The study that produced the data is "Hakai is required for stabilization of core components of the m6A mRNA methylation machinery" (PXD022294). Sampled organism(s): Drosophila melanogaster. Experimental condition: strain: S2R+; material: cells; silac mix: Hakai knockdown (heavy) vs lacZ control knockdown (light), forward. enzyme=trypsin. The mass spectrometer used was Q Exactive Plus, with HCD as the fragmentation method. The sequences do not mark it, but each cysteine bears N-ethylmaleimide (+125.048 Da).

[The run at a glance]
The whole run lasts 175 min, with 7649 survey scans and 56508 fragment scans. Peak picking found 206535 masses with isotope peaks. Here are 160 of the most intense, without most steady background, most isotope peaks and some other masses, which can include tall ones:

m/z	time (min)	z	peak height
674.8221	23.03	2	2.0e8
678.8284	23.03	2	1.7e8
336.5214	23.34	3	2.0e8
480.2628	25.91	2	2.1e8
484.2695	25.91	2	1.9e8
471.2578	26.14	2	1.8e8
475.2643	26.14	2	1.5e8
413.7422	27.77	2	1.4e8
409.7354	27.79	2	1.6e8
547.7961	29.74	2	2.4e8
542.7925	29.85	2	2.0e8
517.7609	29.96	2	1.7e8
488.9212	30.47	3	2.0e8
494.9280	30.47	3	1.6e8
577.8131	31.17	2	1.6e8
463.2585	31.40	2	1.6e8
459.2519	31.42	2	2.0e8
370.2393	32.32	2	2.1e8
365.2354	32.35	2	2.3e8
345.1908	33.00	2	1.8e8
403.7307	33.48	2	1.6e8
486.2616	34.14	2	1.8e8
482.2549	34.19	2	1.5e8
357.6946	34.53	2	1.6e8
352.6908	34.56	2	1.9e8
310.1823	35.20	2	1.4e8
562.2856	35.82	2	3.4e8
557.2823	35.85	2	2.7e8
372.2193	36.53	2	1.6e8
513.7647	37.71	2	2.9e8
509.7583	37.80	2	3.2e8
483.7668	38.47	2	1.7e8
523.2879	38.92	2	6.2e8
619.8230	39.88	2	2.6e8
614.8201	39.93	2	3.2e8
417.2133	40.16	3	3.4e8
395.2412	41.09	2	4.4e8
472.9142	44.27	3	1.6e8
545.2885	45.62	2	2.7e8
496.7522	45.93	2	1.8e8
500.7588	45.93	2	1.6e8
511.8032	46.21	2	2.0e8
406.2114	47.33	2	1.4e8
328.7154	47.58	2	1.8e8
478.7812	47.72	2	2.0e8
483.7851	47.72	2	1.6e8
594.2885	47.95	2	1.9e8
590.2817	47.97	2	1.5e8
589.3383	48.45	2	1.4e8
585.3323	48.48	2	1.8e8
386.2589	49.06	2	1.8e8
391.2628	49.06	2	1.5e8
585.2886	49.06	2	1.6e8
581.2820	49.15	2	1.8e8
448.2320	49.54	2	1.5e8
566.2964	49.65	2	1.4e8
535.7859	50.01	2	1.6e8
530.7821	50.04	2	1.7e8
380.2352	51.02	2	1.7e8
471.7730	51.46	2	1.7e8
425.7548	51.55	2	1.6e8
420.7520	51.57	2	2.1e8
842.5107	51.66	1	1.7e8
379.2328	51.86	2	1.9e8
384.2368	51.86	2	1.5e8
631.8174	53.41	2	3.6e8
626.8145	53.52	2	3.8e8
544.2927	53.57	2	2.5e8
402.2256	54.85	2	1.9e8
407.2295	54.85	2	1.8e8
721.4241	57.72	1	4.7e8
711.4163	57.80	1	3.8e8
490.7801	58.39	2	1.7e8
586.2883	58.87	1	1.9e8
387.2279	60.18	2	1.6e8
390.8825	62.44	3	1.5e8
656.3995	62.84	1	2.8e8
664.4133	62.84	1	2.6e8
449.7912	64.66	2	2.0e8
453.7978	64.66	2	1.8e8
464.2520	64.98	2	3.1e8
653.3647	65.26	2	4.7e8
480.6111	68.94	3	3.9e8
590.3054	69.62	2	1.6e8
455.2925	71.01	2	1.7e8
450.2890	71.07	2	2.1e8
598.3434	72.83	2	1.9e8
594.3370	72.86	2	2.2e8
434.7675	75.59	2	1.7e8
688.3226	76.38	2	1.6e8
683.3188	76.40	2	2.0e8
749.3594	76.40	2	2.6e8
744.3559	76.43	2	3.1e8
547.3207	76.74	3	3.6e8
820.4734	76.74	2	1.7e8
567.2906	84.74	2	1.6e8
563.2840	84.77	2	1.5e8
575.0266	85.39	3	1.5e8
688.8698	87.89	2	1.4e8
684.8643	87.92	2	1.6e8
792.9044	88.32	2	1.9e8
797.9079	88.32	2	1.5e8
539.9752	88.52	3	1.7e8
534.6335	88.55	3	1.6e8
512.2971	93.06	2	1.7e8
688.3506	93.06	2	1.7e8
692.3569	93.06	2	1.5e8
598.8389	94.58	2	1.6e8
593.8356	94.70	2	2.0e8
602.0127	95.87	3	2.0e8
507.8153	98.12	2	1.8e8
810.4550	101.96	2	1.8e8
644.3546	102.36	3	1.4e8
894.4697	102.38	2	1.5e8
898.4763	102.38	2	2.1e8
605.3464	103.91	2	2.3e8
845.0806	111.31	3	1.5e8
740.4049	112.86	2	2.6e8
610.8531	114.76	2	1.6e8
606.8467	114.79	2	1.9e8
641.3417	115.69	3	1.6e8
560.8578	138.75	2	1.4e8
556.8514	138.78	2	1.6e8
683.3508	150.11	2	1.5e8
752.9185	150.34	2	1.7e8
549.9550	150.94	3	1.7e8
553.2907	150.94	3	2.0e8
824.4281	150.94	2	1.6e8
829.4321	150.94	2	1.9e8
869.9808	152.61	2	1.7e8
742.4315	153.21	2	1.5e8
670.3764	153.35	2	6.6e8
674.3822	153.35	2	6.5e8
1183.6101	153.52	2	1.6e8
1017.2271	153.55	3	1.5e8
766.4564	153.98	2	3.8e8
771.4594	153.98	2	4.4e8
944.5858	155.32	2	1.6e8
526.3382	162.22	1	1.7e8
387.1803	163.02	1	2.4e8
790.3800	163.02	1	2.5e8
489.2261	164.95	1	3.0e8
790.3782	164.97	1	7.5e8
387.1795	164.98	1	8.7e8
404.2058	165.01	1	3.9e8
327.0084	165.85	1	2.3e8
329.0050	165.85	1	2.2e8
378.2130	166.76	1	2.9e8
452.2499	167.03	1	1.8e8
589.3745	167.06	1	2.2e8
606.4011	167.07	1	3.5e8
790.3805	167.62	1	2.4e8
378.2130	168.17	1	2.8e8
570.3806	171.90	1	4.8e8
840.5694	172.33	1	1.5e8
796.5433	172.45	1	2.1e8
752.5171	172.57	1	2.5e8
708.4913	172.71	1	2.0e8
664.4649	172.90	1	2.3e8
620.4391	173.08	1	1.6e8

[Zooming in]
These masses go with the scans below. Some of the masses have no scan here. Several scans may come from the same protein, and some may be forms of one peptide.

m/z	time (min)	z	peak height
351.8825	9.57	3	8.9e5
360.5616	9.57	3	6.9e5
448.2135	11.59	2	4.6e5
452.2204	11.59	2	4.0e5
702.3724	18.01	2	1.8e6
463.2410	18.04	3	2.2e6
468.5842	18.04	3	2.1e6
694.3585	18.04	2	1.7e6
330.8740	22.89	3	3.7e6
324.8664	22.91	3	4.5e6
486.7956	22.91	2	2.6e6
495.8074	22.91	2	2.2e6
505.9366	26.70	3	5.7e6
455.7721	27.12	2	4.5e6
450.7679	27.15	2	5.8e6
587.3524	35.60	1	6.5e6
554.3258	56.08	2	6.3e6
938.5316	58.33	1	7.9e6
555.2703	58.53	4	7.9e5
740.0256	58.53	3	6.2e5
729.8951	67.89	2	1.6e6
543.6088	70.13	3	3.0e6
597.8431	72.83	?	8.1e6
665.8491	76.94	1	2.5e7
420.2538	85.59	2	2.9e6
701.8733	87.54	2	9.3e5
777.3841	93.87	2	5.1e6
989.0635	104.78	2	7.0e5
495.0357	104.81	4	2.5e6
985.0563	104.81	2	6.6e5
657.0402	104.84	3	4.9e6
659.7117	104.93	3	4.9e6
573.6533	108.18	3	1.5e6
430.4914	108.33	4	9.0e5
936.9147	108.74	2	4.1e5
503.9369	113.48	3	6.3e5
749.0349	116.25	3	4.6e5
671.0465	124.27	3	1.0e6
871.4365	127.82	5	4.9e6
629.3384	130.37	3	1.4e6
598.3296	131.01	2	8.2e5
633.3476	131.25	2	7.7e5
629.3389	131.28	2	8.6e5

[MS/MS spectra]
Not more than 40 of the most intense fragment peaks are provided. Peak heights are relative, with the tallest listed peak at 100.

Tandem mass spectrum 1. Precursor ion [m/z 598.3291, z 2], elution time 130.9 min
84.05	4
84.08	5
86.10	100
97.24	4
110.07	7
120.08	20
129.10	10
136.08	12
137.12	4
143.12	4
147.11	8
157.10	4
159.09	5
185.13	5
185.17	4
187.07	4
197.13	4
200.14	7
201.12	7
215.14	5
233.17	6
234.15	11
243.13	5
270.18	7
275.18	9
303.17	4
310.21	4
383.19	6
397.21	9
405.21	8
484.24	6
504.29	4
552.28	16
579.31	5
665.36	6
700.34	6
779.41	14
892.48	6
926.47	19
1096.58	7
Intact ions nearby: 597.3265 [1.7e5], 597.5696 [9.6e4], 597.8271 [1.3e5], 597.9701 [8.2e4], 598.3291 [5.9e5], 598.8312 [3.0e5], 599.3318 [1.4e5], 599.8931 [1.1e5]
Interpreted peaks: {"imm. L/I": 86.10, "imm. F": 120.08, "y8": 926.47, "y5": 552.28, "y7": 779.41, "a2": 129.10, "y1": 147.11, "y4": 405.21, "b3": 270.18, "y10": 1096.58, "y6": 665.36, "imm. K-NH3": 84.08, "b2": 157.10}
Sequence: VGIFNIFGSNK
ID confidence: 99%
Next best: n/a
Source protein: MIP16046p (Cip4-RB, D5SHU5)

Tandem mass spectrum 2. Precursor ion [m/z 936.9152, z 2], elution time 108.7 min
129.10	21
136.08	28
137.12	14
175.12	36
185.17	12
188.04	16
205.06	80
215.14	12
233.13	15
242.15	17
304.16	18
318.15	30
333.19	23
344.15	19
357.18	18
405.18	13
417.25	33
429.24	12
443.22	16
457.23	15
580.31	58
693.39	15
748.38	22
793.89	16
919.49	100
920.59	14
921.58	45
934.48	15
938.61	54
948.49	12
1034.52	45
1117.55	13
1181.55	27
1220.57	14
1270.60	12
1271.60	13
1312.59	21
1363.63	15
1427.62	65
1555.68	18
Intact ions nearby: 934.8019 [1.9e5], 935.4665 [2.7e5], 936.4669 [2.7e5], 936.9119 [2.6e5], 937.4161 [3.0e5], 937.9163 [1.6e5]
Interpreted peaks: {"y7": 919.49, "b2": 205.06, "y11": 1427.62, "y4": 580.31, "y8": 1034.52, "y1": 175.12, "y3": 417.25, "b3": 318.15, "imm. Y": 136.08, "y9": 1181.55, "y10": 1312.59, "y2": 304.16, "internal IQD": 357.18, "y12": 1555.68, "internal IQ": 242.15, "y11-CH4SO": 1363.63, "y5": 693.39, "y9-CH4SO": 1117.55}
Sequence: GM[Oxidation]IQDMM[Oxidation]DPEIYLER
ID confidence: 98%
Next best: n/a
Source protein: Mini-chromosome maintenance complex-binding protein (CG3430, Q9VM60)

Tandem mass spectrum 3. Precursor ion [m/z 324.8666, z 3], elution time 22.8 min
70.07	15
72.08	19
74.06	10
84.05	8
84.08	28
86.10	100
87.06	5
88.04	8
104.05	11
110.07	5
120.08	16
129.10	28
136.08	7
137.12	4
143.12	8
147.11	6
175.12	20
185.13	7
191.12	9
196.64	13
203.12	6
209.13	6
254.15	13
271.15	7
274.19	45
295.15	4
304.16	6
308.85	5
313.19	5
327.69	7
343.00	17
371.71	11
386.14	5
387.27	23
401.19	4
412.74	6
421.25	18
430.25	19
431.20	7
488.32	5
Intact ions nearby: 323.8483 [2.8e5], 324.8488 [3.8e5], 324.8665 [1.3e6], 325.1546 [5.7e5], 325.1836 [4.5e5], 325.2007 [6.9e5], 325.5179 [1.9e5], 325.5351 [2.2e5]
Interpreted peaks: {"imm. L/I": 86.10, "y2": 274.19, "imm. K-NH3": 84.08, "y3": 387.27, "y1": 175.12, "y7(2+)": 430.25, "imm. V": 72.08, "y7-H2O(2+)": 421.25, "imm. T": 74.06, "imm. Q-NH3": 84.05, "imm. D": 88.04, "y4": 488.32}
Sequence: LKDQTLVR
ID confidence: 99%
Next best: n/a
Source protein: Mini-chromosome maintenance complex-binding protein (CG3430, Q9VM60)

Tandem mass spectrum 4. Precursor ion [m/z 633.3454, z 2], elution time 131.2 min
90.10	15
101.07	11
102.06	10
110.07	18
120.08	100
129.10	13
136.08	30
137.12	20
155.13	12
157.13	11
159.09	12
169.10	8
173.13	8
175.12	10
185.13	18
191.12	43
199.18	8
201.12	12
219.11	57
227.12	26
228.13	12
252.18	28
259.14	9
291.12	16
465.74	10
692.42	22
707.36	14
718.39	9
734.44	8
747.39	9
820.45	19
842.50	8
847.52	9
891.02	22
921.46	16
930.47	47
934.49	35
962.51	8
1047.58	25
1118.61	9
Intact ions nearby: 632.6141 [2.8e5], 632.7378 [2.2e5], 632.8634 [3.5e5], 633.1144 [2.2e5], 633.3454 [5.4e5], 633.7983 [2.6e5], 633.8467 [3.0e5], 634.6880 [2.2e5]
Interpreted peaks: {"imm. F": 120.08, "b2": 219.11, "a2": 191.12, "y7": 934.49, "y2": 252.18, "y8": 1047.58, "y1-H2O": 137.12, "y6": 820.45, "internal AL": 185.13, "y5": 707.36, "internal LN": 228.13, "y1": 155.13, "internal AL-CO": 157.13, "y9": 1118.61}
Sequence: FALNLCNLPK[Label:13C(6)15N(2)]
ID confidence: 99%
Next best: n/a
Source protein: Mini-chromosome maintenance complex-binding protein (CG3430, Q9VM60)

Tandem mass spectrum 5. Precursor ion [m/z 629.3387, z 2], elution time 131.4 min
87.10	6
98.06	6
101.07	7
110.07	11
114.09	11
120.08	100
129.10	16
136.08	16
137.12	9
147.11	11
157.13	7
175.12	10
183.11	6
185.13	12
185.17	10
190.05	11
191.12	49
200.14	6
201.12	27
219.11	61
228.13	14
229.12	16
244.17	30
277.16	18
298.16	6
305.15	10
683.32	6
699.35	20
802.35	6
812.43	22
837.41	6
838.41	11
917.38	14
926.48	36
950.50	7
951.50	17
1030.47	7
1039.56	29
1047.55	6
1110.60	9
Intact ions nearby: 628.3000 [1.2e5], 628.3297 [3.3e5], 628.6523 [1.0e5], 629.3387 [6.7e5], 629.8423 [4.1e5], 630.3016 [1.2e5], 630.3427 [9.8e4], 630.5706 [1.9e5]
Compared with scan 4, this peptide measures about 8.01 Da lighter. The peaks in common include scan 4's b2. Moved by the same mass: scan 4's y1 to 147.11, y2 to 244.17, y5 to 699.35, y6 to 812.43, y7 to 926.48.
Interpreted peaks: {"imm. F": 120.08, "b2": 219.11, "a2": 191.12, "y7": 926.48, "y2": 244.17, "y8": 1039.56, "y6": 812.43, "y5": 699.35, "y1-H2O": 129.10, "internal LN": 228.13, "internal AL": 185.13, "y1": 147.11, "y9": 1110.60, "internal AL-CO": 157.13, "internal LN-CO": 200.14}
Sequence: FALNLCNLPK
ID confidence: 99%
Next best: n/a
Source protein: Mini-chromosome maintenance complex-binding protein (CG3430, Q9VM60)

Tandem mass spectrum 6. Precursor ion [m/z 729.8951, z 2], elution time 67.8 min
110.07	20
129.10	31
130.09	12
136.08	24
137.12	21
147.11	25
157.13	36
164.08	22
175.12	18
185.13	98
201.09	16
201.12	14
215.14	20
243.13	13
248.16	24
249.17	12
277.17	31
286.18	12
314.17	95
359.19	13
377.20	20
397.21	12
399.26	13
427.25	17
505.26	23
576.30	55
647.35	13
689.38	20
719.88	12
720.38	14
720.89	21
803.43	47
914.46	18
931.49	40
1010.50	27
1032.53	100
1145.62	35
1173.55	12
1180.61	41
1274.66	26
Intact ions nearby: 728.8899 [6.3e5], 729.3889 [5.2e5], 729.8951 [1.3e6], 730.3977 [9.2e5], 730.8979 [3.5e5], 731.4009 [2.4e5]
Interpreted peaks: {"y9": 1032.53, "b2": 185.13, "b3": 314.17, "y5": 576.30, "y7": 803.43, "y8": 931.49, "a2": 157.13, "y10": 1145.62, "y1-H2O": 129.10, "y11": 1274.66, "y1": 147.11, "y2": 248.16, "y4": 505.26, "p-H2O(2+)": 720.89, "y6": 689.38, "internal LT": 215.14, "y3": 377.20, "y8-NH3": 914.46, "b4": 427.25, "internal AE": 201.09, "y3-H2O": 359.19, "internal EL": 243.13, "a4": 399.26, "y1-NH3": 130.09, "a3": 286.18}
Sequence: IAELTQNIAQETK
ID confidence: 99%
Next best: n/a
Source protein: MIP16046p (Cip4-RB, D5SHU5)

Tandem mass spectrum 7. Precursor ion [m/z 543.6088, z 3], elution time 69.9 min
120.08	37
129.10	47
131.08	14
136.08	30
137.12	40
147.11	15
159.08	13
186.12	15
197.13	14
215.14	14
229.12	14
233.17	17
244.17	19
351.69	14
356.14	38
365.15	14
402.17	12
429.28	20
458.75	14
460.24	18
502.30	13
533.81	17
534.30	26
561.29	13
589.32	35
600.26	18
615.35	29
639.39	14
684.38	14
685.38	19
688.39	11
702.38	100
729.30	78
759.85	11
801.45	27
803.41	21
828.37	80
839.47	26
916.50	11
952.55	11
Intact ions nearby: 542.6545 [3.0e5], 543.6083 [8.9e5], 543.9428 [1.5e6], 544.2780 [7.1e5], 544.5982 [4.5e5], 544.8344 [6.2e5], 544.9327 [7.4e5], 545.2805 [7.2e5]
Interpreted peaks: no assignments
Sequence: unidentified

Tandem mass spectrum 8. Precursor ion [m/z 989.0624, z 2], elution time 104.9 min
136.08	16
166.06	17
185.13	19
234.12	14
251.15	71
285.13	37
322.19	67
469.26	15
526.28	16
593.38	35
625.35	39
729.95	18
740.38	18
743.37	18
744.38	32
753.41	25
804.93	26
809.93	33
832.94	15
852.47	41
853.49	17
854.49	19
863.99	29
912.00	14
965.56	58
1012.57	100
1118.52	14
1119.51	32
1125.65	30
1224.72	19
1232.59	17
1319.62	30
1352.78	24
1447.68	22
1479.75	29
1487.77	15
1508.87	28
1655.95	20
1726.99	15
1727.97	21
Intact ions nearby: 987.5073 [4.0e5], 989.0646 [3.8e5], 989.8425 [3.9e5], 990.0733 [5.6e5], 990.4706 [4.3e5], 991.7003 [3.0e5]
Interpreted peaks: {"y9": 1012.57, "b2": 251.15, "b3": 322.19, "b9": 965.56, "b8": 852.47, "b6": 625.35, "y5": 593.38, "y10": 1125.65, "y16(2+)": 863.99, "y14": 1508.87, "b7": 753.41, "y12": 1352.78, "y15": 1655.95, "b16(2+)": 854.49, "y11": 1224.72, "b5": 526.28, "y16": 1726.99, "b4": 469.26, "b17(2+)": 912.00}
Sequence: LHAFGVQVLPHANPLLDK[Label:13C(6)15N(2)]
ID confidence: 99%
Next best: n/a
Source protein: Mini-chromosome maintenance complex-binding protein (CG3430, Q9VM60)

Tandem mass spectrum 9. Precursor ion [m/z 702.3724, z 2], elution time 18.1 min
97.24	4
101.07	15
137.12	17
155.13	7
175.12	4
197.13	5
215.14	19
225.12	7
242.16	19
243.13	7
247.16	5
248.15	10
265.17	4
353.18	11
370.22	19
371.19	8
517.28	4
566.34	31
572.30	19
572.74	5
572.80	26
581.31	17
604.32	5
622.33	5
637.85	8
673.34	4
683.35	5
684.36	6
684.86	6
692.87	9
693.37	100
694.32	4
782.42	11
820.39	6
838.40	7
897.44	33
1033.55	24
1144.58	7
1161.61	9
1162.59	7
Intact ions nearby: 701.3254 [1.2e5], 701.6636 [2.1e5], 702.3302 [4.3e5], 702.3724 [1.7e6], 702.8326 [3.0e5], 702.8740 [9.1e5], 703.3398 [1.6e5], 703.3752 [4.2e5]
Interpreted peaks: {"p-H2O(2+)": 693.37, "y9": 897.44, "y6": 566.34, "y10": 1033.55, "y4": 370.22, "y11-H2O(2+)": 572.30, "a2": 215.14, "y2": 242.16, "y1-H2O": 137.12, "y11(2+)": 581.31, "imm. Q": 101.07, "y8": 782.42, "b3-H2O": 353.18, "y11": 1161.61, "y12(2+)": 637.85, "b3": 371.19, "b11-H2O": 1144.58, "b7": 838.40, "y1": 155.13, "b11": 1162.59, "b2": 243.13, "b2-H2O": 225.12, "b7-H2O": 820.39, "b5": 622.33, "internal PV": 197.13, "b5-H2O": 604.32, "internal QK[Label:13C(6)15N(2)]": 265.17, "y10(2+)": 517.28}
Sequence: EIQK[Label:13C(6)15N(2)]DSEPVGASK[Label:13C(6)15N(2)]
ID confidence: 99%
Next best: n/a
Source protein: Mini-chromosome maintenance complex-binding protein (CG3430, Q9VM60)

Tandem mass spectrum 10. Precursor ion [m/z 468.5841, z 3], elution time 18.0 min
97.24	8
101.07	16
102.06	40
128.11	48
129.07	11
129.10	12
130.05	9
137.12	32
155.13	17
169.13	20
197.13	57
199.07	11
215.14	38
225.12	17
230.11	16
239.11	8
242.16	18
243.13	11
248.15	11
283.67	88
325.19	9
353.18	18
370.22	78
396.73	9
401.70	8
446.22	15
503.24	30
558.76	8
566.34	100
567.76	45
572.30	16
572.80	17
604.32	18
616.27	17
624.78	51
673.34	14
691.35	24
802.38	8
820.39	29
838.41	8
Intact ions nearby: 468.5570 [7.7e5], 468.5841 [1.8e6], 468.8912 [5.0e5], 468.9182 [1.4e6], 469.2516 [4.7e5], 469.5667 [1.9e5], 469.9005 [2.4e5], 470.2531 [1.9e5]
Same neutral mass as scan 9, in a different charge state and at about the same time. The peaks in common include that scan's b2, b7, y1, y2, y4 and y6.
Interpreted peaks: {"y6": 566.34, "y6(2+)": 283.67, "y4": 370.22, "internal PV": 197.13, "a1": 102.06, "a2": 215.14, "y1-H2O": 137.12, "b7-H2O": 820.39, "b6-H2O": 691.35, "internal PV-CO": 169.13, "b5-H2O": 604.32, "b3-H2O": 353.18, "y2": 242.16, "y1": 155.13, "b2-H2O": 225.12, "y11-H2O(2+)": 572.30, "imm. Q": 101.07, "b2": 243.13, "internal GA": 129.07, "internal PVGA": 325.19, "b7": 838.41}
Sequence: EIQK[Label:13C(6)15N(2)]DSEPVGASK[Label:13C(6)15N(2)]
ID confidence: 90%
Next best: n/a
Source protein: Mini-chromosome maintenance complex-binding protein (CG3430, Q9VM60)

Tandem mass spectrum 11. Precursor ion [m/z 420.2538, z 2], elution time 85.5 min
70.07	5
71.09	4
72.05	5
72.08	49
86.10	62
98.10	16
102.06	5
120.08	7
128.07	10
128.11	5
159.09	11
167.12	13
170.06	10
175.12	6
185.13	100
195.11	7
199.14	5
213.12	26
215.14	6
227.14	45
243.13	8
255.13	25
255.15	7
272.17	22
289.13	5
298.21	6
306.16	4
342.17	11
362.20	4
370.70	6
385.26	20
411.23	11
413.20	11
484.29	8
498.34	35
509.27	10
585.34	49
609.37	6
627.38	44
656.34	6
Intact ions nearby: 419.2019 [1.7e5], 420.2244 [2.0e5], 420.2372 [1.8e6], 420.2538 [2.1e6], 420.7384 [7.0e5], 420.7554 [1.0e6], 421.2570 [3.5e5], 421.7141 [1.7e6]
Interpreted peaks: no assignments
Sequence: not identified

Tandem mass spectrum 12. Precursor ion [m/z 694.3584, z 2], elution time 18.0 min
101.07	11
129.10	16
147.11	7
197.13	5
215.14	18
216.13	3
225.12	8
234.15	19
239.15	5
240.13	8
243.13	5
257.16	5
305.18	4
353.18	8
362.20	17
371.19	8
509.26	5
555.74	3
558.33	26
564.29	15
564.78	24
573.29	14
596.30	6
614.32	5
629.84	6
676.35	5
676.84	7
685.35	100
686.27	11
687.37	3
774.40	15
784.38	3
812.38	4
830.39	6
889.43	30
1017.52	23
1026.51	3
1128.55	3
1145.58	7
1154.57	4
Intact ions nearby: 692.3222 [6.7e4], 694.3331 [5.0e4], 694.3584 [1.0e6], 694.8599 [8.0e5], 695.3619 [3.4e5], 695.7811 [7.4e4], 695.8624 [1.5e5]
Relative to scan 9, this peptide measures about 16.03 Da lighter. Recurring here: scan 9's b2 and b3. Shifted by that mass, divided by the ion's charge: scan 9's y10 to 1017.52, y10(2+) to 509.26, y11 to 1145.58, y11(2+) to 573.29, y12(2+) to 629.84.
Interpreted peaks: {"p-H2O(2+)": 685.35, "y9": 889.43, "y6": 558.33, "y11-NH3(2+)": 564.78, "y10": 1017.52, "y2": 234.15, "a2": 215.14, "y4": 362.20, "y1-H2O": 129.10, "y11-H2O(2+)": 564.29, "y8": 774.40, "y11(2+)": 573.29, "imm. Q": 101.07, "b3-H2O": 353.18, "b2-H2O": 225.12, "b3": 371.19, "y11": 1145.58, "y1": 147.11, "b7": 830.39, "y12(2+)": 629.84, "b5-H2O": 596.30, "internal PV": 197.13, "b2": 243.13, "b5": 614.32, "y10(2+)": 509.26, "internal QK": 257.16, "b7-H2O": 812.38, "y3": 305.18, "b11": 1154.57, "y11-NH3": 1128.55, "y2-H2O": 216.13, "y7": 687.37, "b9": 1026.51}
Sequence: EIQKDSEPVGASK
ID confidence: 99%
Next best: n/a
Source protein: Mini-chromosome maintenance complex-binding protein (CG3430, Q9VM60)

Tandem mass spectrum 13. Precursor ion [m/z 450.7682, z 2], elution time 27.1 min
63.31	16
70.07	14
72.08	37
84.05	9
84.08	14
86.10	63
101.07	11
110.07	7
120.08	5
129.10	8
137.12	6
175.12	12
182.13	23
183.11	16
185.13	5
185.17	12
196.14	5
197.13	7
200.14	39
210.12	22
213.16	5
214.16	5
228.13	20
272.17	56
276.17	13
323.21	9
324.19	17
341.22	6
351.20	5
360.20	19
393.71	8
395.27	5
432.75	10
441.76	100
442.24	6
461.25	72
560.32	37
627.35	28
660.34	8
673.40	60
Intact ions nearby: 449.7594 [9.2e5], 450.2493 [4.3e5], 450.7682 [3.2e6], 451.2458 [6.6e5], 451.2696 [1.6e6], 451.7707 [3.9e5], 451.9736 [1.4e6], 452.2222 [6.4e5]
Interpreted peaks: {"p-H2O(2+)": 441.76, "y4": 461.25, "imm. L/I": 86.10, "y6": 673.40, "a2": 200.14, "imm. V": 72.08, "y5": 560.32, "b2-H2O": 210.12, "b2": 228.13, "y3": 360.20, "b3-NH3": 324.19, "y1": 175.12, "internal VL-CO": 185.17, "a1": 101.07, "b3-H2O": 323.21, "imm. Q-NH3": 84.05, "b3": 341.22, "internal VL": 213.16}
Sequence: QVLVTGQR
ID confidence: 99%
Next best: n/a
Source protein: Mitochondrial-processing peptidase subunit alpha (Mppa, Q7K3W2)

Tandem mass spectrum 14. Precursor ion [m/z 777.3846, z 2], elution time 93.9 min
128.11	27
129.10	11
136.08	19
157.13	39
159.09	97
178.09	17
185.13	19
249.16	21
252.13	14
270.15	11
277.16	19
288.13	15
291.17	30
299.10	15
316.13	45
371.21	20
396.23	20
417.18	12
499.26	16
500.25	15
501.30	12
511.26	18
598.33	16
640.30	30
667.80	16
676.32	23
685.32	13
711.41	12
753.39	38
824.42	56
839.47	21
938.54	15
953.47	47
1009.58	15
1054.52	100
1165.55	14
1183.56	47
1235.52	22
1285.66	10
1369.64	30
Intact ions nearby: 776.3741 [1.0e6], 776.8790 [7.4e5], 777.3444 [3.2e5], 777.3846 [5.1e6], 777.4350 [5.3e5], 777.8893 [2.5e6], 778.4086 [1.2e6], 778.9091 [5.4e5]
Interpreted peaks: {"y10": 1054.52, "imm. W": 159.09, "y8": 824.42, "y9": 953.47, "y11": 1183.56, "internal WE": 316.13, "a2": 157.13, "y7": 753.39, "y12": 1369.64, "y6": 640.30, "y12-H2O(2+)": 676.32, "b3": 371.21, "y4": 396.23, "b2": 185.13, "y5": 511.26, "b4": 500.25, "internal WE-CO": 288.13, "y11-H2O": 1165.55, "y12(2+)": 685.32, "internal WET": 417.18}
Sequence: AIWETEALEDSGPK[Label:13C(6)15N(2)]
ID confidence: 99%
Next best: n/a
Source protein: Mitochondrial-processing peptidase subunit alpha (Mppa, Q7K3W2)

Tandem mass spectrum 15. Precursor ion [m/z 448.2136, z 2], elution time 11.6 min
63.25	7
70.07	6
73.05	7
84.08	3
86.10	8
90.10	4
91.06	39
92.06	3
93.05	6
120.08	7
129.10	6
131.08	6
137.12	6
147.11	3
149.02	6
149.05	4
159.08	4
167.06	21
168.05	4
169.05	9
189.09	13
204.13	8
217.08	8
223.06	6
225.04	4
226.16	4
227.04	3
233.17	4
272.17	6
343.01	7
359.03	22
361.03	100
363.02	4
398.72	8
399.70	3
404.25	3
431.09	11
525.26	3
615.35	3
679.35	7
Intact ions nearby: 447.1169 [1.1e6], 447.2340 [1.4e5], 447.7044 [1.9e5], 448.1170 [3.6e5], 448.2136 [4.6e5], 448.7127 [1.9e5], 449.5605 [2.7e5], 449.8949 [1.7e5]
Interpreted peaks: {"a2": 189.09, "y2": 204.13, "b2": 217.08, "imm. L/I": 86.10, "y6": 679.35, "y1-H2O": 129.10, "y4": 404.25, "imm. K-NH3": 84.08, "y1": 147.11, "y6-CH4SO": 615.35}
Sequence: SEM[Oxidation]QSIGK
ID confidence: 90%
Next best: n/a
Source protein: Mini-chromosome maintenance complex-binding protein (CG3430, Q9VM60)

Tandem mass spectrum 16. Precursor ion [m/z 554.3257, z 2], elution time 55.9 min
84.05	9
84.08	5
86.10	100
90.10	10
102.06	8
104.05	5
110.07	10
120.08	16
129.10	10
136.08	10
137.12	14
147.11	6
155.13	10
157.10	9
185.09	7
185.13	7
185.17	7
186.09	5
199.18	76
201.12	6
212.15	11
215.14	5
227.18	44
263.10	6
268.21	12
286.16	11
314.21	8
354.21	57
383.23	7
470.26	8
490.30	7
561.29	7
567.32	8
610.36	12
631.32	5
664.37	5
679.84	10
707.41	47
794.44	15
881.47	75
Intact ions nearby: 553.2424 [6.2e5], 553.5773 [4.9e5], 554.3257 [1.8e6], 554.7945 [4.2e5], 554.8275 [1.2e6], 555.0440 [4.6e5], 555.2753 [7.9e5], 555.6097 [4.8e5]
Interpreted peaks: {"imm. L/I": 86.10, "a2": 199.18, "y9": 881.47, "y7(2+)": 354.21, "y7": 707.41, "b2": 227.18, "y8": 794.44, "y6": 610.36, "internal SP-CO": 157.10, "b3": 314.21, "b4-H2O": 383.23, "y1": 185.13, "internal SP": 185.09, "internal LS": 201.12, "b7-H2O": 664.37}
Sequence: LLSSPPSVAAR[Label:13C(6)15N(4)]
ID confidence: 99%
Next best: n/a
Source protein: Mitochondrial-processing peptidase subunit alpha (Mppa, Q7K3W2)

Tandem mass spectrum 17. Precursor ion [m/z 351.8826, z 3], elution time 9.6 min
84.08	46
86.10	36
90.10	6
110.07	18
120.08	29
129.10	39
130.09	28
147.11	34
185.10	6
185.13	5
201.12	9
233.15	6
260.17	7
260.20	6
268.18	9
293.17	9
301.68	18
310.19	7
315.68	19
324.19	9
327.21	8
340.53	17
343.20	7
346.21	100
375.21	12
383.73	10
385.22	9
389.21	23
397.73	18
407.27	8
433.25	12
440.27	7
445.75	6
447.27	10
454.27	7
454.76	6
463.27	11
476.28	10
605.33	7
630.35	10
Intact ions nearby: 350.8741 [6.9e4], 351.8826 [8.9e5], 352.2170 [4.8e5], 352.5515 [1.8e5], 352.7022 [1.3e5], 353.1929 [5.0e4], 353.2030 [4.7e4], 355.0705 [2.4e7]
Interpreted peaks: {"p-NH3(3+)": 346.21, "imm. K-NH3": 84.08, "y1-H2O": 129.10, "imm. L/I": 86.10, "y1": 147.11, "imm. F": 120.08, "y1-NH3": 130.09, "b6-NH3(2+)": 389.21, "b5-NH3(2+)": 315.68, "b6(2+)": 397.73, "imm. H": 110.07, "y7(2+)": 463.27, "b5-NH3": 630.35, "b5(2+)": 324.19, "b2-NH3": 268.18, "y6(2+)": 385.22, "y3": 407.27, "b7(2+)": 454.27, "y2": 260.20, "b7-NH3(2+)": 445.75, "y7-NH3(2+)": 454.76}
Sequence: KRPQHFIK
ID confidence: 99%
Next best: n/a
Source protein: Mitochondrial-processing peptidase subunit alpha (Mppa, Q7K3W2)

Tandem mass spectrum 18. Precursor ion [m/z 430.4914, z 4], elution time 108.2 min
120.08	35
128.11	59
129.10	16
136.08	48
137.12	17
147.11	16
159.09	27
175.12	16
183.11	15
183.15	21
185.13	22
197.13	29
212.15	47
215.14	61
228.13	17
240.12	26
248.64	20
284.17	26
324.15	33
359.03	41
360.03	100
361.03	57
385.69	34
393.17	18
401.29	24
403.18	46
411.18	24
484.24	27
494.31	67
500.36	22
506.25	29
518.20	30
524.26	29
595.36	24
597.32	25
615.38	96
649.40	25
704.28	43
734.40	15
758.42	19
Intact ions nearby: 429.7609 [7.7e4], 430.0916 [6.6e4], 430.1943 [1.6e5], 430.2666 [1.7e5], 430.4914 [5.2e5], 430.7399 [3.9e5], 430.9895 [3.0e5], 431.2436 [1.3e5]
Interpreted peaks: {"y4": 494.31, "imm. Y": 136.08, "b2": 324.15, "b4": 524.26, "b4-H2O": 506.25, "imm. W": 159.09, "y2": 284.17, "y5": 595.36, "b3": 411.18, "y6": 758.42, "b3-H2O": 393.17, "y1": 147.11, "y1-H2O": 129.10, "b6": 734.40}
Sequence: WHSIPLLNYTPLHK
ID confidence: 99%
Next best: n/a
Source protein: Mini-chromosome maintenance complex-binding protein (CG3430, Q9VM60)

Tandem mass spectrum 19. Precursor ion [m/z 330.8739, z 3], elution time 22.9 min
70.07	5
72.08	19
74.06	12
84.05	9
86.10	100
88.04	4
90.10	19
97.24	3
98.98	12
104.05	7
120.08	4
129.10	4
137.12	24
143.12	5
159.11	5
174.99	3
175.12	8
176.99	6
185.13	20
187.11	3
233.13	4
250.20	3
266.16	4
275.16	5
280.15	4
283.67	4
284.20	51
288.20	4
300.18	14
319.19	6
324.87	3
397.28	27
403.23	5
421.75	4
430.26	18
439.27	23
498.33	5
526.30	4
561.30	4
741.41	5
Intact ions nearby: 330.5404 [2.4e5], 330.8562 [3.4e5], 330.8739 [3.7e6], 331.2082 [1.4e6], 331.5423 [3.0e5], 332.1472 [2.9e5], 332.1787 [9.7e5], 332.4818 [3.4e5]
Interpreted peaks: {"imm. L/I": 86.10, "y2": 284.20, "y3": 397.28, "y7(2+)": 439.27, "y1": 185.13, "imm. V": 72.08, "y7-H2O(2+)": 430.26, "imm. T": 74.06, "imm. Q-NH3": 84.05, "y4": 498.33, "y6": 741.41, "imm. D": 88.04, "b2": 250.20, "p-H2O(3+)": 324.87}
Sequence: LK[Label:13C(6)15N(2)]DQTLVR[Label:13C(6)15N(4)]
ID confidence: 99%
Next best: n/a
Source protein: Mini-chromosome maintenance complex-binding protein (CG3430, Q9VM60)

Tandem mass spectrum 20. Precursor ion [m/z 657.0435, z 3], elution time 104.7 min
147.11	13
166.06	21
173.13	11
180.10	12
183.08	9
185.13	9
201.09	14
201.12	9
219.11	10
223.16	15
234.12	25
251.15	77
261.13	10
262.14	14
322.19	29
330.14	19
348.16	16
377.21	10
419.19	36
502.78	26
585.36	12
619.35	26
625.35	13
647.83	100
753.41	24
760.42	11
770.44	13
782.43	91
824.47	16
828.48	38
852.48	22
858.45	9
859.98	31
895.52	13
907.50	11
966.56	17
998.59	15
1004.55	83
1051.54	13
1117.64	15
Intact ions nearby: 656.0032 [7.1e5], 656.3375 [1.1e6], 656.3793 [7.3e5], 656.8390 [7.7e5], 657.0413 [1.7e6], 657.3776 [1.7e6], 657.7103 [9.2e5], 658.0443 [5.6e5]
Against scan 8, the neutral mass is about 8.00 Da lighter. Shared peaks include scan 8's b2, b3, b6 and b7. Shifted by that mass, divided by the ion's charge: that scan's y5 to 585.36, y9 to 1004.55, y10 to 1117.64, y16(2+) to 859.98.
Interpreted peaks: {"y9": 1004.55, "b2": 251.15, "y16(2+)": 859.98, "b3": 322.19, "y9(2+)": 502.78, "y17(3+)": 619.35, "b7": 753.41, "y15(2+)": 824.47, "y10": 1117.64, "a2": 223.16, "y2": 262.14, "y7": 770.44, "b6": 625.35, "y1": 147.11, "y5": 585.36, "y8": 907.50, "b7(2+)": 377.21, "internal AF": 219.11}
Sequence: LHAFGVQVLPHANPLLDK
ID confidence: 99%
Next best: n/a
Source protein: Mini-chromosome maintenance complex-binding protein (CG3430, Q9VM60)

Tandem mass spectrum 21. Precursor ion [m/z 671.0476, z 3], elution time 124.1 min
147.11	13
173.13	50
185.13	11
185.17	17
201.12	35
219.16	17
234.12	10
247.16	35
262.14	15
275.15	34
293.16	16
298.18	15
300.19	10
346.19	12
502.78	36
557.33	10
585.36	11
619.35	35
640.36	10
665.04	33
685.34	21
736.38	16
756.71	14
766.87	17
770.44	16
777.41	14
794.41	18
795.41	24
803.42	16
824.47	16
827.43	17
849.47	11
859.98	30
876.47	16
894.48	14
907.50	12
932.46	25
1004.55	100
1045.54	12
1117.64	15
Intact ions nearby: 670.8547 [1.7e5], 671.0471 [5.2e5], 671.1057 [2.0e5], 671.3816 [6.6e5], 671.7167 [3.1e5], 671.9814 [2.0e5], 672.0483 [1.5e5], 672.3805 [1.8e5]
Relative to scan 20, the neutral mass is about 42.01 Da heavier. Recurring here: that scan's y7, y8, y9, y9(2+), y10, y15(2+), y16(2+) and y17(3+). Moved by the same mass: scan 20's b2 to 293.16, b7 to 795.41.
Interpreted peaks: {"y9": 1004.55, "y9(2+)": 502.78, "y17(3+)": 619.35, "b2-H2O": 275.15, "p-H2O(3+)": 665.04, "y16(2+)": 859.98, "b7": 795.41, "b8-H2O": 876.47, "y7": 770.44, "b2": 293.16, "y15(2+)": 824.47, "y2": 262.14, "y10": 1117.64, "b7-H2O": 777.41, "b8": 894.48, "y1": 147.11, "b3-H2O": 346.19, "y8": 907.50, "y5": 585.36}
Sequence: [Acetyl]-LHAFGVQVLPHANPLLDK
ID confidence: 80%
Next best: n/a
Source protein: Mini-chromosome maintenance complex-binding protein (CG3430, Q9VM60), if the peptide is right

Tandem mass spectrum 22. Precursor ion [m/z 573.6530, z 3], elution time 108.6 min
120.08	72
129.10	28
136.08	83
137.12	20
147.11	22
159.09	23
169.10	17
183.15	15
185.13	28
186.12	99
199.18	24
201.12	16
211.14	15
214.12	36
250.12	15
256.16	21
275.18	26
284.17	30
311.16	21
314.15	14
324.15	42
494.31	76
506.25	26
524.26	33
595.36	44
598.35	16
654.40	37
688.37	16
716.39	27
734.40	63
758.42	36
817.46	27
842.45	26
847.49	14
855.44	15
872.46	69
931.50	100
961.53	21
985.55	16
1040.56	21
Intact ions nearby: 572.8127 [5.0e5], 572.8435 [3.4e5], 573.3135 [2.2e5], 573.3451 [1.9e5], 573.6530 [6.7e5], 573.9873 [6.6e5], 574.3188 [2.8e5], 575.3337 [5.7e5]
Same neutral mass as scan 18, in a different charge state and at about the same time. Shared peaks include that scan's b2, b4, b6, y1, y2, y4, y5 and y6.
Interpreted peaks: {"imm. Y": 136.08, "y4": 494.31, "y7": 872.46, "b6": 734.40, "y5": 595.36, "b2": 324.15, "y6": 758.42, "b4": 524.26, "y2": 284.17, "y1-H2O": 129.10, "b6-H2O": 716.39, "b4-H2O": 506.25, "imm. W": 159.09, "y1": 147.11, "b5(2+)": 311.16, "b8": 961.53, "y10(2+)": 598.35, "y8": 985.55, "internal SI": 201.12, "y7-NH3": 855.44, "internal IP": 211.14, "internal IP-CO": 183.15, "b7": 847.49}
Sequence: WHSIPLLNYTPLHK
ID confidence: 95%
Next best: n/a
Source protein: Mini-chromosome maintenance complex-binding protein (CG3430, Q9VM60)

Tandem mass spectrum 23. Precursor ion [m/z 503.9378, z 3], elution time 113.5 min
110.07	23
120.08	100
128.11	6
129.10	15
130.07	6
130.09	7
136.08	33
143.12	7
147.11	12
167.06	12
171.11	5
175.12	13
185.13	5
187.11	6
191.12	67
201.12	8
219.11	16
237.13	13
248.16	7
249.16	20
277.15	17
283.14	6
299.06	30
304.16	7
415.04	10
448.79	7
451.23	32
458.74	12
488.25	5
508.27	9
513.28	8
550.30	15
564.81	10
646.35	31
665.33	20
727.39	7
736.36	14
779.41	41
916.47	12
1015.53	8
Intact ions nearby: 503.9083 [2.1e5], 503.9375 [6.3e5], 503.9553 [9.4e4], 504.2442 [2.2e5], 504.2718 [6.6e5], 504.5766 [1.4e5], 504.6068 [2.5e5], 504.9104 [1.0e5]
Interpreted peaks: {"imm. F": 120.08, "a2": 191.12, "y6": 779.41, "imm. Y": 136.08, "y10(2+)": 646.35, "imm. H": 110.07, "y5-NH3": 665.33, "internal YI-CO": 249.16, "internal YI": 277.15, "b2": 219.11, "y1-H2O": 129.10, "internal VH": 237.13, "y7": 916.47, "y7(2+)": 458.74, "y1": 147.11, "y9(2+)": 564.81, "y8(2+)": 508.27, "internal YIVH": 513.28, "y8": 1015.53, "y2": 248.16, "y1-NH3": 130.09}
Sequence: AFYIVHPTFWTK
ID confidence: 99%
Next best: n/a
Source protein: Protein GDAP2 homolog (Gdap2, Q7JUR6)

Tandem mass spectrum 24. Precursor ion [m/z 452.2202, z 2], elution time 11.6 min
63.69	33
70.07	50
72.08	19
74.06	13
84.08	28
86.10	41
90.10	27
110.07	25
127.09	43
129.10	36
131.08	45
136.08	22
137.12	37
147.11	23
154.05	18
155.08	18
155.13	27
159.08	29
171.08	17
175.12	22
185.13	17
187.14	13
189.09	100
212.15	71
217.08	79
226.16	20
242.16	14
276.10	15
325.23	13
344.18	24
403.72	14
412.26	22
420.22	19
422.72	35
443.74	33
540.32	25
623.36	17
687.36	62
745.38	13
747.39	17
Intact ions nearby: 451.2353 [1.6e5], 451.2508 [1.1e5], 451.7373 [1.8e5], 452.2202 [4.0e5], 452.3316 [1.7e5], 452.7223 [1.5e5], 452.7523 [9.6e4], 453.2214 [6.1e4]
Compared with scan 15, the neutral mass is about 8.01 Da heavier. Recurring here: that scan's b2. Shifted by that mass: scan 15's y1 to 155.13, y2 to 212.15, y4 to 412.26, y6 to 687.36.
Interpreted peaks: {"a2": 189.09, "b2": 217.08, "y2": 212.15, "y6": 687.36, "imm. L/I": 86.10, "y1-H2O": 137.12, "y1": 155.13, "y5": 540.32, "y6(2+)": 344.18, "y4": 412.26, "p-CH4SO(2+)": 420.22, "y6-CH4SO": 623.36, "y3": 325.23}
Sequence: SEM[Oxidation]QSIGK[Label:13C(6)15N(2)]
ID confidence: 99%
Next best: n/a
Source protein: Mini-chromosome maintenance complex-binding protein (CG3430, Q9VM60)

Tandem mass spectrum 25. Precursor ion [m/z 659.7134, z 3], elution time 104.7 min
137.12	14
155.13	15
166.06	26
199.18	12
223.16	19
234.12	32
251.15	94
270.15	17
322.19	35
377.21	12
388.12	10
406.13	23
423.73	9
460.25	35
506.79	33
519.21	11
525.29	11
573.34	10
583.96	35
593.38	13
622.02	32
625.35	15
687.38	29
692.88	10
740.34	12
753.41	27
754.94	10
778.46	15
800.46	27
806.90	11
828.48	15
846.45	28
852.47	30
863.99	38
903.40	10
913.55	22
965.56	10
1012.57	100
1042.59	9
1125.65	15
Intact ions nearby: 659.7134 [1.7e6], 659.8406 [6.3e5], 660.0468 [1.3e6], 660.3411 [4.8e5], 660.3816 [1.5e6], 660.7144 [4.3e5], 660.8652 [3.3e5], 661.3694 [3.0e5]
The same neutral mass as scan 8, at another charge and at about the same time. Shared peaks include scan 8's b6, b7, b8, b9, y5, y9, y10 and y16(2+).
Interpreted peaks: {"y9": 1012.57, "b2": 251.15, "y16(2+)": 863.99, "b3": 322.19, "y9(2+)": 506.79, "y17(3+)": 622.02, "b8": 852.47, "b7": 753.41, "a2": 223.16, "y2": 270.15, "b6": 625.35, "y15(2+)": 828.48, "y7": 778.46, "y1": 155.13, "y10": 1125.65, "y1-H2O": 137.12, "y5": 593.38, "b7(2+)": 377.21, "b9": 965.56, "y14(2+)": 754.94, "b13(2+)": 692.88}
Sequence: LHAFGVQVLPHANPLLDK[Label:13C(6)15N(2)]
ID confidence: 99%
Next best: n/a
Source protein: Mini-chromosome maintenance complex-binding protein (CG3430, Q9VM60)

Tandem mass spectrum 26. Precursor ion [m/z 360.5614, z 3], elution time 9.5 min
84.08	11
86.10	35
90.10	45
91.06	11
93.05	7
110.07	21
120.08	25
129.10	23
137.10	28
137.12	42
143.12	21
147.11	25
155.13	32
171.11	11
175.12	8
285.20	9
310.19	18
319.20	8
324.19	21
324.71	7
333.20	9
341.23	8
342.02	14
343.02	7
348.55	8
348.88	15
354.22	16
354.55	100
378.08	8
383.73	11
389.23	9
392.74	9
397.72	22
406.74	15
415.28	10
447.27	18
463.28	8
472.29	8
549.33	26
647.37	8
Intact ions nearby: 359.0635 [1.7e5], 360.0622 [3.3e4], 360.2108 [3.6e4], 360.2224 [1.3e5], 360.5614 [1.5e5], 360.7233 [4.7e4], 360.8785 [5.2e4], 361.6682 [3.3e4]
Interpreted peaks: {"p-H2O(3+)": 354.55, "y1-H2O": 137.12, "imm. L/I": 86.10, "y1": 155.13, "imm. F": 120.08, "imm. H": 110.07, "b6(2+)": 406.74, "y3": 415.28, "y6(2+)": 389.23, "b5(2+)": 333.20, "b7(2+)": 463.28, "y7(2+)": 472.29}
Sequence: K[Label:13C(6)15N(2)]R[Label:13C(6)15N(4)]PQHFIK[Label:13C(6)15N(2)]
ID confidence: 95%
Next best: n/a
Source protein: Mitochondrial-processing peptidase subunit alpha (Mppa, Q7K3W2)

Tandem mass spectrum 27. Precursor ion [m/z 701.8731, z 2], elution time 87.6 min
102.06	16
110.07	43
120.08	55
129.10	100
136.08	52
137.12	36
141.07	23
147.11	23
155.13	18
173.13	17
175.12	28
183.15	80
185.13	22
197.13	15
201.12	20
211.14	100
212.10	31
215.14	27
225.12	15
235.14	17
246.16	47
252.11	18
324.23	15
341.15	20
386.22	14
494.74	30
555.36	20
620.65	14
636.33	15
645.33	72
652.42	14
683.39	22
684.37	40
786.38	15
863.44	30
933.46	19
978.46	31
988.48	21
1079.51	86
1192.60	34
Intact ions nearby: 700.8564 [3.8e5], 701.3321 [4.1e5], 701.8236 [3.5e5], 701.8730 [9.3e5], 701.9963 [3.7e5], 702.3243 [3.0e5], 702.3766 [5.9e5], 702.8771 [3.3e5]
Interpreted peaks: {"b2": 211.14, "y10": 1079.51, "a2": 183.15, "y12(2+)": 645.33, "imm. Y": 136.08, "y11": 1192.60, "y9": 978.46, "internal GGP": 212.10, "y8": 863.44, "y1": 175.12, "internal IT": 215.14, "y12-H2O(2+)": 636.33, "internal IT-H2O": 197.13, "b3": 324.23, "y4": 386.22}
Sequence: LPITDYSNLGGPR
ID confidence: 99%
Next best: n/a
Source protein: Protein GDAP2 homolog (Gdap2, Q7JUR6)

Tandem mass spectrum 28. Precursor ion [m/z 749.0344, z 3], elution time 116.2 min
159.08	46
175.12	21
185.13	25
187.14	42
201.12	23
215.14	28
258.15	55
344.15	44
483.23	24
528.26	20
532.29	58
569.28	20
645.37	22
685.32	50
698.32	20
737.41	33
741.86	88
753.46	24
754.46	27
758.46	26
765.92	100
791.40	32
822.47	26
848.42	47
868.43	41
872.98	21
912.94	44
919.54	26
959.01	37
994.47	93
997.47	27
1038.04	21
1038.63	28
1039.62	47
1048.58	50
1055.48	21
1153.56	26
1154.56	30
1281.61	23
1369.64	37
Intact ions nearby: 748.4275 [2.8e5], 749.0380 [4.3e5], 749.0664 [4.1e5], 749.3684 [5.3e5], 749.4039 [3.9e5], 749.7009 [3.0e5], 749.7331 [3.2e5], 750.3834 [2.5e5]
Interpreted peaks: {"y17(2+)": 994.47, "y13(2+)": 741.86, "b3": 258.15, "y12(2+)": 685.32, "y15(2+)": 848.42, "b2": 159.08, "y16(2+)": 912.94, "y7": 868.43, "y12": 1369.64, "y14(2+)": 791.40, "y8": 997.47, "y10": 1153.56, "internal IS": 201.12, "y1": 175.12, "y5": 698.32, "y4": 569.28}
Sequence: TGVYENVISEGVEGIEHQER
ID confidence: 99%
Next best: n/a
Source protein: Protein GDAP2 homolog (Gdap2, Q7JUR6)

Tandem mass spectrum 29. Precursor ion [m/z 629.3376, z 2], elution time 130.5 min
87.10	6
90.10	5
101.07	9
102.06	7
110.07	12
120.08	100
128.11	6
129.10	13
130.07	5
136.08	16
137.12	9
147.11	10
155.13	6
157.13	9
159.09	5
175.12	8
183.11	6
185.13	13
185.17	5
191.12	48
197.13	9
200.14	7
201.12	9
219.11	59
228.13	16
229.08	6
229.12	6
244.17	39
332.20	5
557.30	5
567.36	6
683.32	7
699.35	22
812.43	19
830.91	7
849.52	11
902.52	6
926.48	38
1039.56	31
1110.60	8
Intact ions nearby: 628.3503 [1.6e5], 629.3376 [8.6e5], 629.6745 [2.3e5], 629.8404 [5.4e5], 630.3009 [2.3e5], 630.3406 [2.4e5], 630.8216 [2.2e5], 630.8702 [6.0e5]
The same precursor as scan 5. Shared peaks include scan 5's b2, y1, y2, y5, y6, y7, y8 and y9.
Interpreted peaks: {"imm. F": 120.08, "b2": 219.11, "a2": 191.12, "y2": 244.17, "y7": 926.48, "y8": 1039.56, "y5": 699.35, "y6": 812.43, "internal LN": 228.13, "y1-H2O": 129.10, "internal AL": 185.13, "y1": 147.11, "internal AL-CO": 157.13, "y9": 1110.60, "internal LN-CO": 200.14, "b3": 332.20}
Sequence: FALNLCNLPK
ID confidence: 99%
Next best: n/a
Source protein: Mini-chromosome maintenance complex-binding protein (CG3430, Q9VM60)

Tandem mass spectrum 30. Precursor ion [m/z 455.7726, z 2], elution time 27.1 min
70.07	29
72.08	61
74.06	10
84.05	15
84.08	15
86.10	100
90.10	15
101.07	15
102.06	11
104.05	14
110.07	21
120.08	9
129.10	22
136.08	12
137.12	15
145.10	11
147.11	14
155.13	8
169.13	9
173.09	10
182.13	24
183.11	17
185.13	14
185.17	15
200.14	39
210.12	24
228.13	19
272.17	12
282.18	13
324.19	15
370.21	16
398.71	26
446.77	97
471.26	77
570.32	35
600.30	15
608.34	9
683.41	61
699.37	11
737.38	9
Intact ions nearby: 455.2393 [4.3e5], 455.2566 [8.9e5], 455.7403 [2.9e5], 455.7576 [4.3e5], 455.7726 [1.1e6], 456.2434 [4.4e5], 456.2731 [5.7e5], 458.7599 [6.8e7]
Compared with scan 13, the neutral mass is about 10.01 Da heavier. Shared peaks include scan 13's b2. Moved by the same mass: that scan's y1 to 185.13, y3 to 370.21, y4 to 471.26, y5 to 570.32, y6 to 683.41.
Interpreted peaks: {"imm. L/I": 86.10, "p-H2O(2+)": 446.77, "y4": 471.26, "imm. V": 72.08, "y6": 683.41, "a2": 200.14, "y5": 570.32, "b2-H2O": 210.12, "b2": 228.13, "y3": 370.21, "b3-NH3": 324.19, "a1": 101.07, "imm. Q-NH3": 84.05, "y1": 185.13, "imm. T": 74.06}
Sequence: QVLVTGQR[Label:13C(6)15N(4)]
ID confidence: 99%
Next best: n/a
Source protein: Mitochondrial-processing peptidase subunit alpha (Mppa, Q7K3W2)

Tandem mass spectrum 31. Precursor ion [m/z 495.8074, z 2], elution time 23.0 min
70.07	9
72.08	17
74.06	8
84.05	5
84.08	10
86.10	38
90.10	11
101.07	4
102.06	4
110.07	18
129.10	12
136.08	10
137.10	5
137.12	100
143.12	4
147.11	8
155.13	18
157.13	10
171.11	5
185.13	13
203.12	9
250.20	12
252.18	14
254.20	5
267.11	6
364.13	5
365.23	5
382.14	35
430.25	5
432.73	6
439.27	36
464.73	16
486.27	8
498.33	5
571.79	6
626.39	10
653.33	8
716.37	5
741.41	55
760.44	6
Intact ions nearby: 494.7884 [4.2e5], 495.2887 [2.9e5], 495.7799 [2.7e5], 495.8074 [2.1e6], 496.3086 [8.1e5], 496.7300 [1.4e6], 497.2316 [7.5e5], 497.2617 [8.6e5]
Same neutral mass as scan 19, in a different charge state and at about the same time. Shared peaks include scan 19's b2, y1, y4, y6 and y7(2+).
Interpreted peaks: {"y6": 741.41, "imm. L/I": 86.10, "y7(2+)": 439.27, "imm. V": 72.08, "y1": 185.13, "b2": 250.20, "y5": 626.39, "imm. T": 74.06, "imm. Q-NH3": 84.05, "b3": 365.23, "y4": 498.33, "imm. Q": 101.07}
Sequence: LK[Label:13C(6)15N(2)]DQTLVR[Label:13C(6)15N(4)]
ID confidence: 99%
Next best: n/a
Source protein: Mini-chromosome maintenance complex-binding protein (CG3430, Q9VM60)

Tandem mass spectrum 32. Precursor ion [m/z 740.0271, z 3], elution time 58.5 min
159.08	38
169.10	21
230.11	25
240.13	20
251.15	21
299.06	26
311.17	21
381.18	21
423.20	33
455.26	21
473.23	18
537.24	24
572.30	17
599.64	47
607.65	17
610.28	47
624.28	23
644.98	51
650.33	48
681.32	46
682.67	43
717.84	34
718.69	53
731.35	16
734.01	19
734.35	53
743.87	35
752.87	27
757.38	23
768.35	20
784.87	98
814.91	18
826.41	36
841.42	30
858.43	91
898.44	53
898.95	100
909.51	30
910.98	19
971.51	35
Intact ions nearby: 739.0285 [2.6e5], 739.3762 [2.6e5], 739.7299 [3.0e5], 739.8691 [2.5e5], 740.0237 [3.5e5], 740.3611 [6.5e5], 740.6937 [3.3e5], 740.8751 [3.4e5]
Interpreted peaks: {"y15(2+)": 784.87, "y9": 858.43, "p-NH3(3+)": 734.35, "p-CH4SO(3+)": 718.69, "y17(2+)": 898.44, "y18(3+)": 644.98, "b6": 650.33, "y19(3+)": 682.67, "y10": 971.51, "b4": 423.20, "y16(2+)": 841.42, "y15-CH4SO(2+)": 752.87, "b5": 537.24, "y8": 757.38, "b11(2+)": 624.28, "y3-H2O": 311.17, "internal IH": 251.15, "y5": 473.23, "y6": 572.30, "b13(2+)": 731.35}
Sequence: GDIHNLPEM[Oxidation]SHITNAVSGSGR[Label:13C(6)15N(4)]
ID confidence: 90%
Next best: n/a
Source protein: Mitochondrial-processing peptidase subunit alpha (Mppa, Q7K3W2)

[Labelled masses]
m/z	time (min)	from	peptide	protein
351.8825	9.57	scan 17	KRPQHFIK	Mppa
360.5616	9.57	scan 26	K[Label:13C(6)15N(2)]R[Label:13C(6)15N(4)]PQHFIK[Label:13C(6)15N(2)]	Mppa
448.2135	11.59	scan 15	SEM[Oxidation]QSIGK	CG3430
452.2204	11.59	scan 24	SEM[Oxidation]QSIGK[Label:13C(6)15N(2)]	CG3430
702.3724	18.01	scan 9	EIQK[Label:13C(6)15N(2)]DSEPVGASK[Label:13C(6)15N(2)]	CG3430
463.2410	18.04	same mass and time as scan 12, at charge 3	EIQKDSEPVGASK	CG3430
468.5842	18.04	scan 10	EIQK[Label:13C(6)15N(2)]DSEPVGASK[Label:13C(6)15N(2)]	CG3430
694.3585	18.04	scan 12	EIQKDSEPVGASK	CG3430
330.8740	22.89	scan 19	LK[Label:13C(6)15N(2)]DQTLVR[Label:13C(6)15N(4)]	CG3430
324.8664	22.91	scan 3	LKDQTLVR	CG3430
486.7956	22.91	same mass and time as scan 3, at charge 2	LKDQTLVR	CG3430
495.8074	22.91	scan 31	LK[Label:13C(6)15N(2)]DQTLVR[Label:13C(6)15N(4)]	CG3430
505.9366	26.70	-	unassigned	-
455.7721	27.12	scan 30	QVLVTGQR[Label:13C(6)15N(4)]	Mppa
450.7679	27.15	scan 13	QVLVTGQR	Mppa
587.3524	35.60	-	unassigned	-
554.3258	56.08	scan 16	LLSSPPSVAAR[Label:13C(6)15N(4)]	Mppa
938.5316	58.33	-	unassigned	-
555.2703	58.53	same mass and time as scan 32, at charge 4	GDIHNLPEM[Oxidation]SHITNAVSGSGR[Label:13C(6)15N(4)]	Mppa
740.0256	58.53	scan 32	GDIHNLPEM[Oxidation]SHITNAVSGSGR[Label:13C(6)15N(4)]	Mppa
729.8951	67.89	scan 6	IAELTQNIAQETK	Cip4-RB
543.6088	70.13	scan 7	unassigned	-
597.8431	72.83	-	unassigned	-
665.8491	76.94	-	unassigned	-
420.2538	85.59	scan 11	unassigned	-
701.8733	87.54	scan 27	LPITDYSNLGGPR	Gdap2
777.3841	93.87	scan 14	AIWETEALEDSGPK[Label:13C(6)15N(2)]	Mppa
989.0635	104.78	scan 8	LHAFGVQVLPHANPLLDK[Label:13C(6)15N(2)]	CG3430
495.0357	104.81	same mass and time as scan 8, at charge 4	LHAFGVQVLPHANPLLDK[Label:13C(6)15N(2)]	CG3430
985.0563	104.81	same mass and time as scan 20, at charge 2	LHAFGVQVLPHANPLLDK	CG3430
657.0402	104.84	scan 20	LHAFGVQVLPHANPLLDK	CG3430
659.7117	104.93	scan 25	LHAFGVQVLPHANPLLDK[Label:13C(6)15N(2)]	CG3430
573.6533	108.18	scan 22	WHSIPLLNYTPLHK	CG3430
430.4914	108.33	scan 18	WHSIPLLNYTPLHK	CG3430
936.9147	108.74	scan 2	GM[Oxidation]IQDMM[Oxidation]DPEIYLER	CG3430
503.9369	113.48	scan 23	AFYIVHPTFWTK	Gdap2
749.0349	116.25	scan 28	TGVYENVISEGVEGIEHQER	Gdap2
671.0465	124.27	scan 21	[Acetyl]-LHAFGVQVLPHANPLLDK (uncertain)	CG3430, if the peptide is right
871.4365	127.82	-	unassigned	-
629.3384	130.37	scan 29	FALNLCNLPK	CG3430
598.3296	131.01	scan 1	VGIFNIFGSNK	Cip4-RB
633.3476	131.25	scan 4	FALNLCNLPK[Label:13C(6)15N(2)]	CG3430
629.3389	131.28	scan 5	FALNLCNLPK	CG3430

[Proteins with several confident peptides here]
- Scans 1 and 6: 2 peptides of MIP16046p (Cip4-RB, D5SHU5). These scans cover residues 375-385 and 425-437 of its 668 residues.
- Scans 2, 3, 4, 5, 8, 9, 10, 12, 15, 18, 19, 20, 22, 24, 25, 29 and 31: 7 peptides of Mini-chromosome maintenance complex-binding protein (CG3430, Q9VM60). These scans cover residues 34-55, 58-72, 180-192, 272-289 and 342-359 of its 605 residues. Scan 21 may belong here too.
- Scans 13, 14, 16, 17, 26, 30 and 32: 5 peptides of Mitochondrial-processing peptidase subunit alpha (Mppa, Q7K3W2). These scans cover residues 303-316, 482-497 and 514-545 of its 556 residues.
- Scans 23, 27 and 28: 3 peptides of Protein GDAP2 homolog (Gdap2, Q7JUR6). These scans cover residues 41-53, 343-362 and 467-478 of its 540 residues.